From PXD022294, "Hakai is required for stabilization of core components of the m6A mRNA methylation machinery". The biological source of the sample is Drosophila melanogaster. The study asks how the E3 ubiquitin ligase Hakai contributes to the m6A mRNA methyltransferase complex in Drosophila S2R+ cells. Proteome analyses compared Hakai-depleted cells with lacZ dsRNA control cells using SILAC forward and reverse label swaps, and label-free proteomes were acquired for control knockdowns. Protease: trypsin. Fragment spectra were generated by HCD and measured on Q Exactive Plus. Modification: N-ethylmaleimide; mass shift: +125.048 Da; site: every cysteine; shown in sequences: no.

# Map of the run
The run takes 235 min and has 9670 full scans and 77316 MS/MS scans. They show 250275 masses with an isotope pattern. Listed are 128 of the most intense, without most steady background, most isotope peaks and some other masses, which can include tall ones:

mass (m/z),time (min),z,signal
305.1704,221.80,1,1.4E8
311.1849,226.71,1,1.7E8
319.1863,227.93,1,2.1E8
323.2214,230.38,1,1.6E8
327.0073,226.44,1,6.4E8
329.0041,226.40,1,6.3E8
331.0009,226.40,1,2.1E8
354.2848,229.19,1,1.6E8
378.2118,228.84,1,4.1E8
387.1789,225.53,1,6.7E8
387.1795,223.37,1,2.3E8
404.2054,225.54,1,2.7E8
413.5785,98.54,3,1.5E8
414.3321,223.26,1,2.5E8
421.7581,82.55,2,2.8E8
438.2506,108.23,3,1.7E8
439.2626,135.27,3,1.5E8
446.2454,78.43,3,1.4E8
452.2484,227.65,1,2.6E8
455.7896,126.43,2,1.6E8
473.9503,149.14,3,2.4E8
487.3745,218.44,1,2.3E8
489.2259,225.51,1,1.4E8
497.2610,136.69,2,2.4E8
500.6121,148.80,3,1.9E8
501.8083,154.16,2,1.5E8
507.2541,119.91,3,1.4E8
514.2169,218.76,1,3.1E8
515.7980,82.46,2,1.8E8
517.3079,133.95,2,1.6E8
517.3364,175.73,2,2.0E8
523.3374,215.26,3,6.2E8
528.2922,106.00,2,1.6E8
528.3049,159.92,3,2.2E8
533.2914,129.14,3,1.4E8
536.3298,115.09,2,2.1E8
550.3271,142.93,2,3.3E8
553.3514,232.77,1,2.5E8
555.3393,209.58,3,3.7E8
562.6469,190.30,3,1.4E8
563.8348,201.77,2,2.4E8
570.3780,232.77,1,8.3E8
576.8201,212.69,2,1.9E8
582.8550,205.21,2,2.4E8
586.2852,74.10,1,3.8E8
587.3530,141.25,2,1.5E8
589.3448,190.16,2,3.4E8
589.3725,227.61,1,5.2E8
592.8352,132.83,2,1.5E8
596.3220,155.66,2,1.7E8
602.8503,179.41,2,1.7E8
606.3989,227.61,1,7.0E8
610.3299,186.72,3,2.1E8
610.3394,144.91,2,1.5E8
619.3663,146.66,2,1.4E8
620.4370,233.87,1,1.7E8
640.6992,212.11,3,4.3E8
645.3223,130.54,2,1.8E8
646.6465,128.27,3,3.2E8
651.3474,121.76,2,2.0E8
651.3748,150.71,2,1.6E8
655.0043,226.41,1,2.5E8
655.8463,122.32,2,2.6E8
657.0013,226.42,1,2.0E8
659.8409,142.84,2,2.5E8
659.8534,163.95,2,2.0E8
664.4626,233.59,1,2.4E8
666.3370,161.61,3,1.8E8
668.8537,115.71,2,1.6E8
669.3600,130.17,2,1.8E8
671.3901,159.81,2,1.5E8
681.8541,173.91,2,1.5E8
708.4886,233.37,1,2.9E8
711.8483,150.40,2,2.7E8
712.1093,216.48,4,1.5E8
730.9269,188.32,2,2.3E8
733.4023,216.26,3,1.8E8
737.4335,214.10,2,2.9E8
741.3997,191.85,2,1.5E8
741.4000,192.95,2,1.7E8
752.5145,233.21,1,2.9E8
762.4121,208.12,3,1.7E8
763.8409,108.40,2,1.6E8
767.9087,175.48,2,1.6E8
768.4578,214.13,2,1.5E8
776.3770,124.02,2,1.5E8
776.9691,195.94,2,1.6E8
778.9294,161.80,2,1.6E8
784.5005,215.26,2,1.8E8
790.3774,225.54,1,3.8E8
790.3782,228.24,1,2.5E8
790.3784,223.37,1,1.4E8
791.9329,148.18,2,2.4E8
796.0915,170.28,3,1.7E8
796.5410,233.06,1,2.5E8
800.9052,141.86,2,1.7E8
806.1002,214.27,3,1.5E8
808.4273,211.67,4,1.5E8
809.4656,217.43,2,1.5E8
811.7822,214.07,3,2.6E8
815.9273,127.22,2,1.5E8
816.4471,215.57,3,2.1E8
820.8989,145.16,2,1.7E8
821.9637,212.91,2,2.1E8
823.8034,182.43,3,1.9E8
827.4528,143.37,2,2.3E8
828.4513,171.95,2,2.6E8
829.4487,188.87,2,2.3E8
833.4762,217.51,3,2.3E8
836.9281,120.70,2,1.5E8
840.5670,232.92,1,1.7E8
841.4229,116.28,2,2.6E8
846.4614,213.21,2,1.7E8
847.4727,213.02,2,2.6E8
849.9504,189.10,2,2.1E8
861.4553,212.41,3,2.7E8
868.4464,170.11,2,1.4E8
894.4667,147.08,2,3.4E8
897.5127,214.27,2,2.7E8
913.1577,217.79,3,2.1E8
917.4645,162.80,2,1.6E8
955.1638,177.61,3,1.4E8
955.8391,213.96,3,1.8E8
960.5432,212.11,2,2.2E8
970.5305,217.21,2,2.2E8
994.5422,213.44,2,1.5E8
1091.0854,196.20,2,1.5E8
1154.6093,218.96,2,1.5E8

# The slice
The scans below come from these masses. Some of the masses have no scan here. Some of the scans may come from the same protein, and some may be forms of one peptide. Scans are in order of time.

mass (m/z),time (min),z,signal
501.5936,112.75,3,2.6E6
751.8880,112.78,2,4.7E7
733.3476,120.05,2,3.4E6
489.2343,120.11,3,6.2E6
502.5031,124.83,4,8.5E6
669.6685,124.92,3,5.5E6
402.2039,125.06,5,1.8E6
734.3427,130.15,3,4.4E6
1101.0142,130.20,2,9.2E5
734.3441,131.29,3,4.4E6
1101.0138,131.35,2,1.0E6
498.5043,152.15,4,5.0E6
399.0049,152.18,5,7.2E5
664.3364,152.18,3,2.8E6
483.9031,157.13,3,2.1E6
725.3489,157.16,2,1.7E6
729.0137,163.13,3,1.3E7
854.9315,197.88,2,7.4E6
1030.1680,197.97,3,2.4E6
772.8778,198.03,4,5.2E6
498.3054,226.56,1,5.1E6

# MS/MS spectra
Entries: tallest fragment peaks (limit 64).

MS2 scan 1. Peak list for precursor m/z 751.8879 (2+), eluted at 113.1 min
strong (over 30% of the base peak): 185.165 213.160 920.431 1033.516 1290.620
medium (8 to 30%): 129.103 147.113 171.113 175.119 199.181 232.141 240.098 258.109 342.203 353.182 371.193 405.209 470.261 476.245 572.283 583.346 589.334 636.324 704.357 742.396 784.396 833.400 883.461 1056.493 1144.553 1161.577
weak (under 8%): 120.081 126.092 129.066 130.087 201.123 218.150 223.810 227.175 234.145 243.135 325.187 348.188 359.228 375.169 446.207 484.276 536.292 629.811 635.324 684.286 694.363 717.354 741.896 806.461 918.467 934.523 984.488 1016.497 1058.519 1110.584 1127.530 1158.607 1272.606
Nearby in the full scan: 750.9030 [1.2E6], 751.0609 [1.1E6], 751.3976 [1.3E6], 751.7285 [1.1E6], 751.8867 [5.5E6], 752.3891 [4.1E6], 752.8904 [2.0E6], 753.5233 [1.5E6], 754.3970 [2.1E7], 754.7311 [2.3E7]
ID: VIEQLSEDLAGNSK (very strong)
Ions assigned:
mz,ion
920.431,y9
185.165,a2
213.160,b2
1033.516,y10
1290.620,y12
405.209,y4
470.261,b4
258.109,internal-EQ
833.400,y8
240.098,internal-EQ-18
704.357,y7
476.245,y5
1161.577,y11
342.203,b3
589.334,y6
147.113,y1
129.103,y1-18
371.193,internal-IEQ
353.182,internal-IEQ-18
1144.553,y11-17
572.283,y11-18(2+)
583.346,b5
130.087,y1-17
234.145,y2
243.135,internal-IE
129.066,internal-AG
484.276,internal-IEQL
348.188,y3
201.123,internal-LS
1272.606,y12-18
1016.497,y10-17

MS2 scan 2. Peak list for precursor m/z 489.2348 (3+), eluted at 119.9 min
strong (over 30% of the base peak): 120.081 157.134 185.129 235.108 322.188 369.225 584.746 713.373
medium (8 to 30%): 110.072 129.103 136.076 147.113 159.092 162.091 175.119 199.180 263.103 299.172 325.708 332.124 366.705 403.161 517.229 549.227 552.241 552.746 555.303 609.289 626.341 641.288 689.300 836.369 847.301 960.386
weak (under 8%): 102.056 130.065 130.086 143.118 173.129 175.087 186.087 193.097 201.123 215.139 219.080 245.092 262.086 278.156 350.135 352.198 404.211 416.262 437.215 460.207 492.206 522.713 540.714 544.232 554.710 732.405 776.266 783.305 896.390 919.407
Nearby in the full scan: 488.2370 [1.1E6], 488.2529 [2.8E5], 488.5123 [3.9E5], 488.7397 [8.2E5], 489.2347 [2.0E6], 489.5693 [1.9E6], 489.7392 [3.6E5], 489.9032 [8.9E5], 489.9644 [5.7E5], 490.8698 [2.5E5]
ID: ALIANM[Oxidation]FHDDFR (very strong)
Ions assigned:
mz,ion
157.134,a2
322.188,y2
235.108,internal-DF-28
185.129,b2
584.746,y9(2+)
120.081,immonium F
641.288,y10(2+)
175.119,y1
552.746,y9-64(2+)
689.300,y5
609.289,y10-64(2+)
263.103,internal-DF
836.369,y6
549.227,y8(2+)
552.241,y4
110.072,immonium H
517.229,y8-64(2+)
299.172,internal-IAN
437.215,y3
540.714,y8-17(2+)
919.407,y7-64
460.207,y7-64(2+)
262.086,internal-NM[Oxidation]
492.206,y7(2+)
186.087,internal-AN

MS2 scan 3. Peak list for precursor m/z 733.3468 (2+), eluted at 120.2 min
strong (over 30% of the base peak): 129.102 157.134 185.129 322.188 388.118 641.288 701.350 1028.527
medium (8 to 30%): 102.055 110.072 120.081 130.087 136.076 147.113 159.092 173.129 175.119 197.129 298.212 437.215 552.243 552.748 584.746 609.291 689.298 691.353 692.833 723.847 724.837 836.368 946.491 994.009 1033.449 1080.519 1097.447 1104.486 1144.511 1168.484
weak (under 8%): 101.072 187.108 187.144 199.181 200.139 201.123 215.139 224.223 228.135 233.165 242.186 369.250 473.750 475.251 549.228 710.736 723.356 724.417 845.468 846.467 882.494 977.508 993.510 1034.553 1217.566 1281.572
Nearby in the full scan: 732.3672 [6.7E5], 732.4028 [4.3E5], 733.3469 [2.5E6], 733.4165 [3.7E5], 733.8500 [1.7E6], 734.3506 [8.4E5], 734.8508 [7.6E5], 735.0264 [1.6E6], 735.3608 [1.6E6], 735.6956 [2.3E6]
The same neutral mass as scan 2, at another charge and at about the same time. The peaks in common include scan 2's y2, y3, y4, y5, y6, y8(2+), y9(2+) and y10(2+).
ID: ALIANM[Oxidation]FHDDFR (very strong)
Ions assigned:
mz,ion
322.188,y2
185.129,b2
701.350,precursor-64(2+)
641.288,y10(2+)
157.134,a2
1168.484,y9
175.119,y1
1104.486,y9-64
298.212,b3
110.072,immonium H
1097.447,y8
689.298,y5
584.746,y9(2+)
836.368,y6
609.291,y10-64(2+)
120.081,immonium F
1033.449,y8-64
552.748,y9-64(2+)
1144.511,b10
437.215,y3
552.243,y4
724.837,precursor-17(2+)
1080.519,b10-64
1281.572,y10
1217.566,y10-64
549.228,y8(2+)
369.250,b4

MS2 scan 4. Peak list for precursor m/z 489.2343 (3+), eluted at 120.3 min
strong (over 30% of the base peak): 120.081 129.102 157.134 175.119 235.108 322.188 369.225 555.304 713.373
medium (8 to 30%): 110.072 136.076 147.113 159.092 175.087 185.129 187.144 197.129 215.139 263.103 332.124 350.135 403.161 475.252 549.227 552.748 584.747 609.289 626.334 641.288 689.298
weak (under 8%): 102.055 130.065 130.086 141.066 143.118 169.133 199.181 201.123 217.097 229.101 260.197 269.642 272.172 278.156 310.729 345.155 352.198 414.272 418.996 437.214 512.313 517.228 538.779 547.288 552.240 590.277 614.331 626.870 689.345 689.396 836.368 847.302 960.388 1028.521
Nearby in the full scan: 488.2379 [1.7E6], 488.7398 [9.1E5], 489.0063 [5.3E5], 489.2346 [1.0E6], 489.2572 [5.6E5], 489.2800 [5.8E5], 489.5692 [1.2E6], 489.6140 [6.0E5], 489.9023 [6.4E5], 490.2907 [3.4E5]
Same precursor as scan 2 and at about the same time. Shared peaks include that scan's y2, y3, y4, y5, y6, y8(2+), y9(2+) and y10(2+).
ID: ALIANM[Oxidation]FHDDFR (very strong)
Ions assigned:
mz,ion
157.134,a2
322.188,y2
120.081,immonium F
175.119,y1
584.747,y9(2+)
185.129,b2
110.072,immonium H
641.288,y10(2+)
552.748,y9-64(2+)
549.227,y8(2+)
609.289,y10-64(2+)
689.298,y5
517.228,y8-64(2+)
836.368,y6
345.155,y5(2+)
552.240,y4
437.214,y3

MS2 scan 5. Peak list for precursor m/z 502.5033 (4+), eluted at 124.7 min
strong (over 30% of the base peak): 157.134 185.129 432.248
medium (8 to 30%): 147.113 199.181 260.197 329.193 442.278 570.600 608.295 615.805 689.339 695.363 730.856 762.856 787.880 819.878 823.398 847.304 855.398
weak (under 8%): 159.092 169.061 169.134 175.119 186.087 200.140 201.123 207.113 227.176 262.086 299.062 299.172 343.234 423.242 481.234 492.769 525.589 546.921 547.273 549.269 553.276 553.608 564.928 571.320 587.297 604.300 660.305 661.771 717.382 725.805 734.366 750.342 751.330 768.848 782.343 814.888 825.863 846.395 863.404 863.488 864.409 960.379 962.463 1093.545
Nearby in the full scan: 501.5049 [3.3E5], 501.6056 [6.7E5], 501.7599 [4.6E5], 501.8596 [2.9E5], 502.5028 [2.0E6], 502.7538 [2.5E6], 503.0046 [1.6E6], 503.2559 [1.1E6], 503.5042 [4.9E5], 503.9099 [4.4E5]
Relative to scan 2, this peptide measures about 541.30 Da heavier. Recurring here: that scan's b2. Shifted by that mass, divided by the ion's charge: that scan's y2 to 863.488 (y6 here), y4 to 1093.545 (y8 here), y7(2+) to 762.856 (y11(2+) here), y8(2+) to 819.878 (y12(2+) here), y9(2+) to 855.398 (y13(2+) here).
ID: ALIANM[Oxidation]FHDDFRYHLK (very strong)
Ions assigned:
mz,ion
157.134,a2
432.248,y6(2+)
185.129,b2
855.398,y13(2+)
570.600,y13(3+)
689.339,y10(2+)
819.878,y12(2+)
823.398,y13-64(2+)
147.113,y1
615.805,y9(2+)
199.181,internal-LI-28
608.295,y14(3+)
787.880,y12-64(2+)
762.856,y11(2+)
260.197,y2
730.856,y11-64(2+)
863.488,y6
604.300,internal-FRYH
546.921,y12(3+)
1093.545,y8
186.087,internal-AN
547.273,y8(2+)
299.172,internal-IAN
262.086,internal-NM[Oxidation]
846.395,y13-18(2+)
227.176,internal-LI

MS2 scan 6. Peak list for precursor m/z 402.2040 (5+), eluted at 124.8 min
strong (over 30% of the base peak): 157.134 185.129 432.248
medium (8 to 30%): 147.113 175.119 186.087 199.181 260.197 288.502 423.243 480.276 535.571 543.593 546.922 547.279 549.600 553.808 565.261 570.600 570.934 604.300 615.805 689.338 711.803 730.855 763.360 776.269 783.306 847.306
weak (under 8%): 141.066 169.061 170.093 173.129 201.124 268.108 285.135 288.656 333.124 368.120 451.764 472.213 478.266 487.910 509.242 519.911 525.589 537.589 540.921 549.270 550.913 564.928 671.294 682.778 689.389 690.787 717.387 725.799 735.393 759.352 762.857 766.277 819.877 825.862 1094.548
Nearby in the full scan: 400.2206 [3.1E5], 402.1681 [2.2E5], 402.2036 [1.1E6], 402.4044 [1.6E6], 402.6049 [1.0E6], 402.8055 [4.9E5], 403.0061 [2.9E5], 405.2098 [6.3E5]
The same neutral mass as scan 5, at another charge and at about the same time. Recurring here: scan 5's y6(2+), y8(2+), y9(2+), y10(2+), y11(2+), y12(2+), y12(3+) and y13(3+).
ID: ALIANM[Oxidation]FHDDFRYHLK (very strong)
Ions assigned:
mz,ion
157.134,a2
432.248,y6(2+)
185.129,b2
288.502,y6(3+)
615.805,y9(2+)
689.338,y10(2+)
147.113,y1
570.934,y13(3+) isotope
730.855,y11-64(2+)
547.279,y8(2+)
604.300,internal-FRYH
186.087,internal-AN
570.600,y13(3+)
260.197,y2
546.922,y12(3+)
368.120,internal-HDD
762.857,y11(2+)
819.877,y12(2+)
333.124,internal-ANM[Oxidation]
285.135,internal-FH
537.589,b13(3+)

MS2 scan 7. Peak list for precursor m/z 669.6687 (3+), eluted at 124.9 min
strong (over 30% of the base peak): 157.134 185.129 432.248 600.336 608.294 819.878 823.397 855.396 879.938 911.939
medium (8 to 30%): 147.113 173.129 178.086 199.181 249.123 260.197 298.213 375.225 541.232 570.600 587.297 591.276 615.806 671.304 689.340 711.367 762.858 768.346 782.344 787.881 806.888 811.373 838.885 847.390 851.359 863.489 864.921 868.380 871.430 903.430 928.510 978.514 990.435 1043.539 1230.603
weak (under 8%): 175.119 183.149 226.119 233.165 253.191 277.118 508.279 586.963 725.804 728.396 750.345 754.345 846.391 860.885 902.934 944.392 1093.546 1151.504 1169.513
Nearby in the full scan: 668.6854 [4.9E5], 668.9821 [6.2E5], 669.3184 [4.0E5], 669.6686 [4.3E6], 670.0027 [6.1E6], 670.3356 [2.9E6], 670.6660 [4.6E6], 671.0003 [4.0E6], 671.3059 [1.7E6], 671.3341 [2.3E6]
The same neutral mass as scan 5, in a different charge state and at about the same time. Recurring here: scan 5's y8, y9(2+), y10(2+), y11(2+), y12(2+), y13(2+), y13(3+) and y14(3+).
ID: ALIANM[Oxidation]FHDDFRYHLK (very strong)
Ions assigned:
mz,ion
855.396,y13(2+)
157.134,a2
911.939,y14(2+)
185.129,b2
823.397,y13-64(2+)
879.938,y14-64(2+)
819.878,y12(2+)
432.248,y6(2+)
608.294,y14(3+)
787.881,y12-64(2+)
298.213,b3
689.340,y10(2+)
863.489,y6
1230.603,y9
147.113,y1
978.514,y7
762.858,y11(2+)
260.197,y2
615.806,y9(2+)
903.430,y14-17(2+)
811.373,y12-17(2+)
570.600,y13(3+)
846.391,y13-18(2+)
902.934,y14-18(2+)
1093.546,y8
754.345,y11-17(2+)

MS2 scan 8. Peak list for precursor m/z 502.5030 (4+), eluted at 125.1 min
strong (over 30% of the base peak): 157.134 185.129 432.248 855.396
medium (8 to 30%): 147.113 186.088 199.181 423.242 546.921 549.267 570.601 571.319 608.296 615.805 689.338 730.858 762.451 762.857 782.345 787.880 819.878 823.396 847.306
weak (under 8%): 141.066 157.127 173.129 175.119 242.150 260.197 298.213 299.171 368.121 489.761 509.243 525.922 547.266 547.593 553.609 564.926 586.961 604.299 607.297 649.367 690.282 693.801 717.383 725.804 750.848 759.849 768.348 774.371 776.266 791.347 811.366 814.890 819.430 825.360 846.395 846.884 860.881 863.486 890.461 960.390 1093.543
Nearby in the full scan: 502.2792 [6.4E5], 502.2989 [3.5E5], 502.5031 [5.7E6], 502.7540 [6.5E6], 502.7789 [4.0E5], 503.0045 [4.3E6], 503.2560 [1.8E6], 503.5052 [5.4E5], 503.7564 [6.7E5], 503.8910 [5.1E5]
Same neutral mass as scan 6, in a different charge state and at about the same time. The peaks in common include scan 6's y2, y6(2+), y9(2+), y10(2+), y11(2+), y12(2+), y12(3+) and y13(3+).
ID: ALIANM[Oxidation]FHDDFRYHLK (very strong)
Ions assigned:
mz,ion
157.134,a2
432.248,y6(2+)
185.129,b2
855.396,y13(2+)
819.878,y12(2+)
570.601,y13(3+)
787.880,y12-64(2+)
689.338,y10(2+)
823.396,y13-64(2+)
615.805,y9(2+)
147.113,y1
608.296,y14(3+)
546.921,y12(3+)
762.857,y11(2+)
186.088,internal-AN
730.858,y11-64(2+)
604.299,internal-FRYH
260.197,y2
368.121,internal-HDD
299.171,internal-IAN
298.213,b3
846.884,y13-17(2+)
863.486,y6
811.366,y12-17(2+)
489.761,y7(2+)
1093.543,y8
607.297,y9-17(2+)
846.395,y13-18(2+)

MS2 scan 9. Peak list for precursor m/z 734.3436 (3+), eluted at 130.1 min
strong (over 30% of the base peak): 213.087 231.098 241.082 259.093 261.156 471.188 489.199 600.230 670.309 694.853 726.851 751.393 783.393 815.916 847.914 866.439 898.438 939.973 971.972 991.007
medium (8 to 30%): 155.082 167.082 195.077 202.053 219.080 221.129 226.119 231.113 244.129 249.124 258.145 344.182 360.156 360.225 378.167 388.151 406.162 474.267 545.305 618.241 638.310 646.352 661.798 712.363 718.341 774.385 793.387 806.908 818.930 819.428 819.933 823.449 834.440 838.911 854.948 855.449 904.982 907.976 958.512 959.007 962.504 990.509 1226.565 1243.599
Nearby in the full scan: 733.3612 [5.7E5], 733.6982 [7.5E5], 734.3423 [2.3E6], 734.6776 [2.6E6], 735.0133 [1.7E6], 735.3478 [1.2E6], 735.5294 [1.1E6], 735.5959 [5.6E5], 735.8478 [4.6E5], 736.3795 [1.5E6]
ID: EEFTELLRDQM[Oxidation]M[Oxidation]TANVNK (very strong)
Ions assigned:
mz,ion
783.393,y13(2+)
847.914,y14(2+)
898.438,y15(2+)
726.851,y12(2+)
231.098,a2
259.093,b2
971.972,y16(2+)
751.393,y13-64(2+)
939.973,y16-64(2+)
670.309,y11(2+)
261.156,y2
241.082,b2-18
866.439,y15-64(2+)
815.916,y14-64(2+)
489.199,b4-18
694.853,y12-64(2+)
221.129,internal-FT-28
388.151,b3-18
249.124,internal-FT
638.310,y11-64(2+)
618.241,b5-18
231.113,internal-FT-18
474.267,y4
545.305,y5
646.352,y6
360.225,y3
244.129,y2-17
793.387,y7
838.911,y14-18(2+)
1243.599,b10-18
774.385,y13-18(2+)
718.341,y12-17(2+)
661.798,y11-17(2+)
378.167,a3
406.162,b3
344.182,internal-TEL

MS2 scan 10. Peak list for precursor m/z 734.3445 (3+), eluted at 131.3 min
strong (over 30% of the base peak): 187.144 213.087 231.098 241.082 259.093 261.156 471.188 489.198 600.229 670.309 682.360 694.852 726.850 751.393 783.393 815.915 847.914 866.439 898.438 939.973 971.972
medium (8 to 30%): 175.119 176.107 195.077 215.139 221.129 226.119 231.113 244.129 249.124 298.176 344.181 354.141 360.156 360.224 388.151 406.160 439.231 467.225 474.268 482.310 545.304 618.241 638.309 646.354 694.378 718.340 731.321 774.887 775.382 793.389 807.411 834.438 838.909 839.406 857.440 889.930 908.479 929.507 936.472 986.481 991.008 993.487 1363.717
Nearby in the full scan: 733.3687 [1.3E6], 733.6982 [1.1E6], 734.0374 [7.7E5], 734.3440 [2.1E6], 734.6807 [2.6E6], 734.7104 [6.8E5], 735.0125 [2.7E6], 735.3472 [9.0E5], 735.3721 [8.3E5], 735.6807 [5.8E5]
The same precursor as scan 9. Shared peaks include scan 9's y6, y7, y11(2+), y12(2+), y13(2+), y14(2+), y15(2+) and y16(2+).
ID: EEFTELLRDQM[Oxidation]M[Oxidation]TANVNK (very strong)
Ions assigned:
mz,ion
231.098,a2
783.393,y13(2+)
259.093,b2
847.914,y14(2+)
726.850,y12(2+)
898.438,y15(2+)
971.972,y16(2+)
751.393,y13-64(2+)
670.309,y11(2+)
866.439,y15-64(2+)
815.915,y14-64(2+)
241.082,b2-18
939.973,y16-64(2+)
261.156,y2
489.198,b4-18
694.852,y12-64(2+)
221.129,internal-FT-28
638.309,y11-64(2+)
388.151,b3-18
618.241,b5-18
231.113,internal-FT-18
249.124,internal-FT
474.268,y4
545.304,y5
360.224,y3
646.354,y6
839.406,y14-17(2+)
793.389,y7
838.909,y14-18(2+)
244.129,y2-17
889.930,y15-17(2+)
718.340,y12-17(2+)
775.382,y7-18
344.181,internal-TEL
731.321,b6-18
406.160,b3
774.887,y13-17(2+)

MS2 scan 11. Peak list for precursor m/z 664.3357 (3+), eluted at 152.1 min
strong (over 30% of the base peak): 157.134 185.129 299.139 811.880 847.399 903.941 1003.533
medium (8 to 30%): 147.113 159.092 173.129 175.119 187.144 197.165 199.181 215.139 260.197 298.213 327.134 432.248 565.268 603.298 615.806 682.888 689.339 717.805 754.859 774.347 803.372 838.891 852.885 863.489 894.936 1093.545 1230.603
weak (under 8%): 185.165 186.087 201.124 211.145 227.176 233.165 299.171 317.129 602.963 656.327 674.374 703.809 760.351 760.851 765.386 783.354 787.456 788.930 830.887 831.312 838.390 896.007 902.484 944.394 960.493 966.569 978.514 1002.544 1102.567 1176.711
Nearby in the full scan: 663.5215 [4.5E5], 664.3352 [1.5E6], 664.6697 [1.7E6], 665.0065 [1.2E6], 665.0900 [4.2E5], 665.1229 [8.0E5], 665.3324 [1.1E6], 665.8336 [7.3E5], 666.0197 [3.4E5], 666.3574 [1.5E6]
Compared with scan 8, this peptide measures about 16.00 Da lighter. Recurring here: that scan's b3, y1, y2, y6, y6(2+), y8, y9(2+) and y10(2+). Moved by the same mass, divided by the ion's charge: scan 8's y11(2+) to 754.859, y12(2+) to 811.880, y13(2+) to 847.399, y13(3+) to 565.268, y14(3+) to 602.963.
ID: ALIANMFHDDFRYHLK (very strong)
Ions assigned:
mz,ion
847.399,y13(2+)
903.941,y14(2+)
157.134,a2
185.129,b2
811.880,y12(2+)
432.248,y6(2+)
689.339,y10(2+)
754.859,y11(2+)
147.113,y1
863.489,y6
298.213,b3
615.806,y9(2+)
1230.603,y9
1093.545,y8
838.891,y13-17(2+)
803.372,y12-17(2+)
199.181,internal-LI-28
894.936,y14-18(2+)
260.197,y2
603.298,y14(3+) isotope
565.268,y13(3+)
186.087,internal-AN
978.514,y7
299.171,internal-IAN
602.963,y14(3+)
838.390,y13-18(2+)
317.129,internal-ANM
960.493,y15(2+)
227.176,internal-LI

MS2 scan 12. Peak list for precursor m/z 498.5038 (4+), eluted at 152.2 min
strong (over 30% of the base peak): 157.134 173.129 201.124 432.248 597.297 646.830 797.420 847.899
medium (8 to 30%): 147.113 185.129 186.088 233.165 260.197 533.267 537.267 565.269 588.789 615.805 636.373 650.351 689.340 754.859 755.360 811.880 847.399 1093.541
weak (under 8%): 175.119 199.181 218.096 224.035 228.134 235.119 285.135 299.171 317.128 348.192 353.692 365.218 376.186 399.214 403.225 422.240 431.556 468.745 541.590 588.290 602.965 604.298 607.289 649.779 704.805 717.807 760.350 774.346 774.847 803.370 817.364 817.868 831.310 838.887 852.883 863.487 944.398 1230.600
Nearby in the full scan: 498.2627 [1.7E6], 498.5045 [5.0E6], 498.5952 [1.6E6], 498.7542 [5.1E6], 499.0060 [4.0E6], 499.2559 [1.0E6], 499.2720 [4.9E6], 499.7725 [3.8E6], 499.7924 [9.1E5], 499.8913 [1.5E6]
The same neutral mass as scan 11, at another charge and at about the same time. Recurring here: that scan's y9, y9(2+), y10(2+), y11(2+), y12(2+), y13(2+), y13(3+) and y14(3+).
ID: ALIANMFHDDFRYHLK (very strong)
Ions assigned:
mz,ion
157.134,a2
432.248,y6(2+)
847.899,y13(2+) isotope
689.340,y10(2+)
811.880,y12(2+)
847.399,y13(2+)
185.129,b2
615.805,y9(2+)
755.360,y11(2+) isotope
147.113,y1
754.859,y11(2+)
565.269,y13(3+)
260.197,y2
1093.541,y8
803.370,y12-17(2+)
541.590,y12(3+)
607.289,y9-17(2+)
299.171,internal-IAN
604.298,internal-FRYH
863.487,y6
1230.600,y9
602.965,y14(3+)
838.887,y13-17(2+)
317.128,internal-ANM
Apparently also in the isolation window: SLFLDFQK, charge 2, m/z 499.27; its peaks: b2 201.124, b3 348.192, y3 422.240, y4 537.267, y5 650.351, y6 797.420

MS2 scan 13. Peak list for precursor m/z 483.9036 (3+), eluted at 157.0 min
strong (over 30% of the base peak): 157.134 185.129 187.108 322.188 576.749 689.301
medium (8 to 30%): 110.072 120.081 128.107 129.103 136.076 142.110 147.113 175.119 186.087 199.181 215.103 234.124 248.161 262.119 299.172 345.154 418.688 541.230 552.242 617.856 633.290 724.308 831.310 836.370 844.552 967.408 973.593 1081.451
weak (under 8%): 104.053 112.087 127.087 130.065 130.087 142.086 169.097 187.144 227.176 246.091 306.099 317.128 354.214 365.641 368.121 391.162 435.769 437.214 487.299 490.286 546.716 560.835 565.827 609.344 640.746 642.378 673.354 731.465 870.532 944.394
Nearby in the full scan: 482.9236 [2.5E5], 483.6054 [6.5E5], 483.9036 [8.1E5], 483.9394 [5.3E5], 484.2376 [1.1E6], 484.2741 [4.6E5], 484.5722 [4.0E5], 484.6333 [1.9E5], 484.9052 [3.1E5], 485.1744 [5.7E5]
Against scan 3, the neutral mass is about 15.99 Da lighter. Recurring here: that scan's b2, y1, y2, y3, y4, y5 and y6. Moved by the same mass, divided by the ion's charge: scan 3's y8 to 1081.451, y8(2+) to 541.230, y9(2+) to 576.749, y10(2+) to 633.290.
ID: ALIANMFHDDFR (very strong)
Ions assigned:
mz,ion
157.134,a2
322.188,y2
185.129,b2
576.749,y9(2+)
689.301,y5
120.081,immonium F
836.370,y6
633.290,y10(2+)
186.087,internal-AN
541.230,y8(2+)
299.172,internal-IAN
175.119,y1
199.181,internal-LI-28
552.242,y4
967.408,y7
1081.451,y8
110.072,immonium H
418.688,y6(2+)
345.154,y5(2+)
317.128,internal-ANM
437.214,y3
368.121,internal-HDD
246.091,internal-NM
227.176,internal-LI
104.053,immonium M
112.087,immonium R-17
Apparently also in the isolation window: DVNFELIKIETK, charge 3, m/z 483.60; its peaks: y1 147.113, b2 215.103, y2 248.161, y4 490.286, y6 731.465, y7 844.552, y8 973.593

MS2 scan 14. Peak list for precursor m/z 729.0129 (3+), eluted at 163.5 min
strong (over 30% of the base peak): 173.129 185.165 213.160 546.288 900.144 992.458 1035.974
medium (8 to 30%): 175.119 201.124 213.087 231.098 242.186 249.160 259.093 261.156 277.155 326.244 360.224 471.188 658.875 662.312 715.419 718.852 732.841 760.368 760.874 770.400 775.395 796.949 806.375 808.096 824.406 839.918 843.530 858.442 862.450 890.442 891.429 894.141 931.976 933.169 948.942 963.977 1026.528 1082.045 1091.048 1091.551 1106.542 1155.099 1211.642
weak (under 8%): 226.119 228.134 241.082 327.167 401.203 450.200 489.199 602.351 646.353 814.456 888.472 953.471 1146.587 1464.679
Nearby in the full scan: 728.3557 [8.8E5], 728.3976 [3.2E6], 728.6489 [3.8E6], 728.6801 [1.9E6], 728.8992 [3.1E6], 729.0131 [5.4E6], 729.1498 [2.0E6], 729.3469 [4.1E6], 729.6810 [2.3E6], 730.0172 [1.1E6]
ID: EEFTELLRDQMM[Oxidation]TANVNK (weak) or EEFTELLRDQM[Oxidation]MTANVNK (weak)
Ions assigned (best match):
mz,ion
261.156,y2
775.395,y13(2+)
890.442,y15(2+)
839.918,y14(2+)
963.977,y16(2+)
718.852,y12(2+)
259.093,b2
231.098,a2
360.224,y3
662.312,y11(2+)
931.976,y16-64(2+)
858.442,y15-64(2+)
489.199,b4-18
241.082,b2-18
646.353,y6

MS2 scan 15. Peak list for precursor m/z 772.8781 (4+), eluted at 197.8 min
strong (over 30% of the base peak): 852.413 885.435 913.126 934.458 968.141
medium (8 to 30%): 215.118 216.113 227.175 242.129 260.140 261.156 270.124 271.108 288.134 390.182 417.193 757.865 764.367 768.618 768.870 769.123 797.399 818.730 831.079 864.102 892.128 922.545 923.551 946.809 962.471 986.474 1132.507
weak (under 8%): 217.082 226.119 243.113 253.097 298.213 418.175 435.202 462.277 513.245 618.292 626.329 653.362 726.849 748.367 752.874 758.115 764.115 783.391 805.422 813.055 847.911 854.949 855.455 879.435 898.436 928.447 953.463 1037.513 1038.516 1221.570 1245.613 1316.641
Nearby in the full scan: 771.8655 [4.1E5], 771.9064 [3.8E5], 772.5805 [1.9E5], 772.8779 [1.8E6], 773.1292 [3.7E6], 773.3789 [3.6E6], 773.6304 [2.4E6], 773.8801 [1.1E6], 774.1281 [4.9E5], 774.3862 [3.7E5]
Compared with scan 10, this peptide measures about 887.47 Da heavier. The peaks in common include that scan's y2, y12(2+), y13(2+), y14(2+) and y15(2+).
ID: WTFVTPREEFTELLRDQM[Oxidation]M[Oxidation]TANVNK (strong)
Ions assigned:
mz,ion
934.458,y23(3+)
968.141,y24(3+)
885.435,y22(3+)
852.413,y21(3+)
288.134,b2
818.730,y20(3+)
261.156,y2
260.140,a2
270.124,b2-18
768.870,precursor-17(4+) isotope
417.193,b3-18
769.123,precursor-17(4+) 2nd isotope
768.618,precursor-17(4+)
227.175,internal-LL
726.849,y12(2+)
783.391,y13(2+)
847.911,y14(2+)
898.436,y15(2+)
435.202,b3

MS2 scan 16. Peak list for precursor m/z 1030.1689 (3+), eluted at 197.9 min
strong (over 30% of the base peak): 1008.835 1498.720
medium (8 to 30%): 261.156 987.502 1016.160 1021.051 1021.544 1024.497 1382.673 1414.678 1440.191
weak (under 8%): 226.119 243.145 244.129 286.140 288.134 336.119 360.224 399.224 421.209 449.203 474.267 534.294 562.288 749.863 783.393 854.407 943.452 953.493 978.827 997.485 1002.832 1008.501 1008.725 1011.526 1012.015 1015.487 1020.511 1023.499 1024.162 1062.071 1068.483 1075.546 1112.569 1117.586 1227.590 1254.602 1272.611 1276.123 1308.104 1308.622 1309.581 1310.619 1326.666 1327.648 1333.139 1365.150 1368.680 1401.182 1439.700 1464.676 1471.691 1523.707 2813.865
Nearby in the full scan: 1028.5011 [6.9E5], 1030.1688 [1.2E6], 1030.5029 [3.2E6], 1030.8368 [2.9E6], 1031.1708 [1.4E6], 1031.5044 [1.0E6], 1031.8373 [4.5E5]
Same neutral mass as scan 15, in a different charge state and at about the same time. The peaks in common include scan 15's b2, y2 and y13(2+).
ID: WTFVTPREEFTELLRDQM[Oxidation]M[Oxidation]TANVNK (strong)
Ions assigned:
mz,ion
1008.835,precursor-64(3+)
261.156,y2
1024.497,precursor-17(3+)
1414.678,b23(2+)
1365.150,b22(2+)
1024.162,precursor-18(3+)
1471.691,b24(2+)
1308.104,b21(2+)
474.267,y4
953.493,b15(2+)
1227.590,y20(2+)
360.224,y3
1272.611,b20(2+)
288.134,b2
244.129,y2-17
1401.182,y23(2+)
1523.707,b12
1068.483,y9
243.145,y2-18
1327.648,y22(2+)
783.393,y13(2+)

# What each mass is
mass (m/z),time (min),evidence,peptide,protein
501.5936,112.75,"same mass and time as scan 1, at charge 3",VIEQLSEDLAGNSK,msps
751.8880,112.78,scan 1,VIEQLSEDLAGNSK,msps
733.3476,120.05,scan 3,ALIANM[Oxidation]FHDDFR,msps
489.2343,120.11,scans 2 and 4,ALIANM[Oxidation]FHDDFR,msps
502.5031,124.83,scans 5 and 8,ALIANM[Oxidation]FHDDFRYHLK,msps
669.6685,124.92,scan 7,ALIANM[Oxidation]FHDDFRYHLK,msps
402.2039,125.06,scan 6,ALIANM[Oxidation]FHDDFRYHLK,msps
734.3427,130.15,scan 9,EEFTELLRDQM[Oxidation]M[Oxidation]TANVNK,msps
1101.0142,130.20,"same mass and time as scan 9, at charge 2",EEFTELLRDQM[Oxidation]M[Oxidation]TANVNK,msps
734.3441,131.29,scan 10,EEFTELLRDQM[Oxidation]M[Oxidation]TANVNK,msps
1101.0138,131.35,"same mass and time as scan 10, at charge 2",EEFTELLRDQM[Oxidation]M[Oxidation]TANVNK,msps
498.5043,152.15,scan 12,ALIANMFHDDFRYHLK,msps
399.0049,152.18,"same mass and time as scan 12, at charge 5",ALIANMFHDDFRYHLK,msps
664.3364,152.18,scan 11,ALIANMFHDDFRYHLK,msps
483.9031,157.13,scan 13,ALIANMFHDDFR,msps
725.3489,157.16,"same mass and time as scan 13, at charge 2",ALIANMFHDDFR,msps
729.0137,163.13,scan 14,EEFTELLRDQMM[Oxidation]TANVNK (site uncertain),msps
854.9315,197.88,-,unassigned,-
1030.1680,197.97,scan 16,WTFVTPREEFTELLRDQM[Oxidation]M[Oxidation]TANVNK,msps
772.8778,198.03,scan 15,WTFVTPREEFTELLRDQM[Oxidation]M[Oxidation]TANVNK,msps
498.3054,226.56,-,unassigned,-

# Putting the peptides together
- Scans 1, 2, 3, 4, 5, 6, 7, 8, 9, 10, 11, 12, 13, 14, 15 and 16: 5 peptides of Protein mini spindles (msps, Q9VEZ3). These scans cover residues 1169-1223 of its 2042 residues.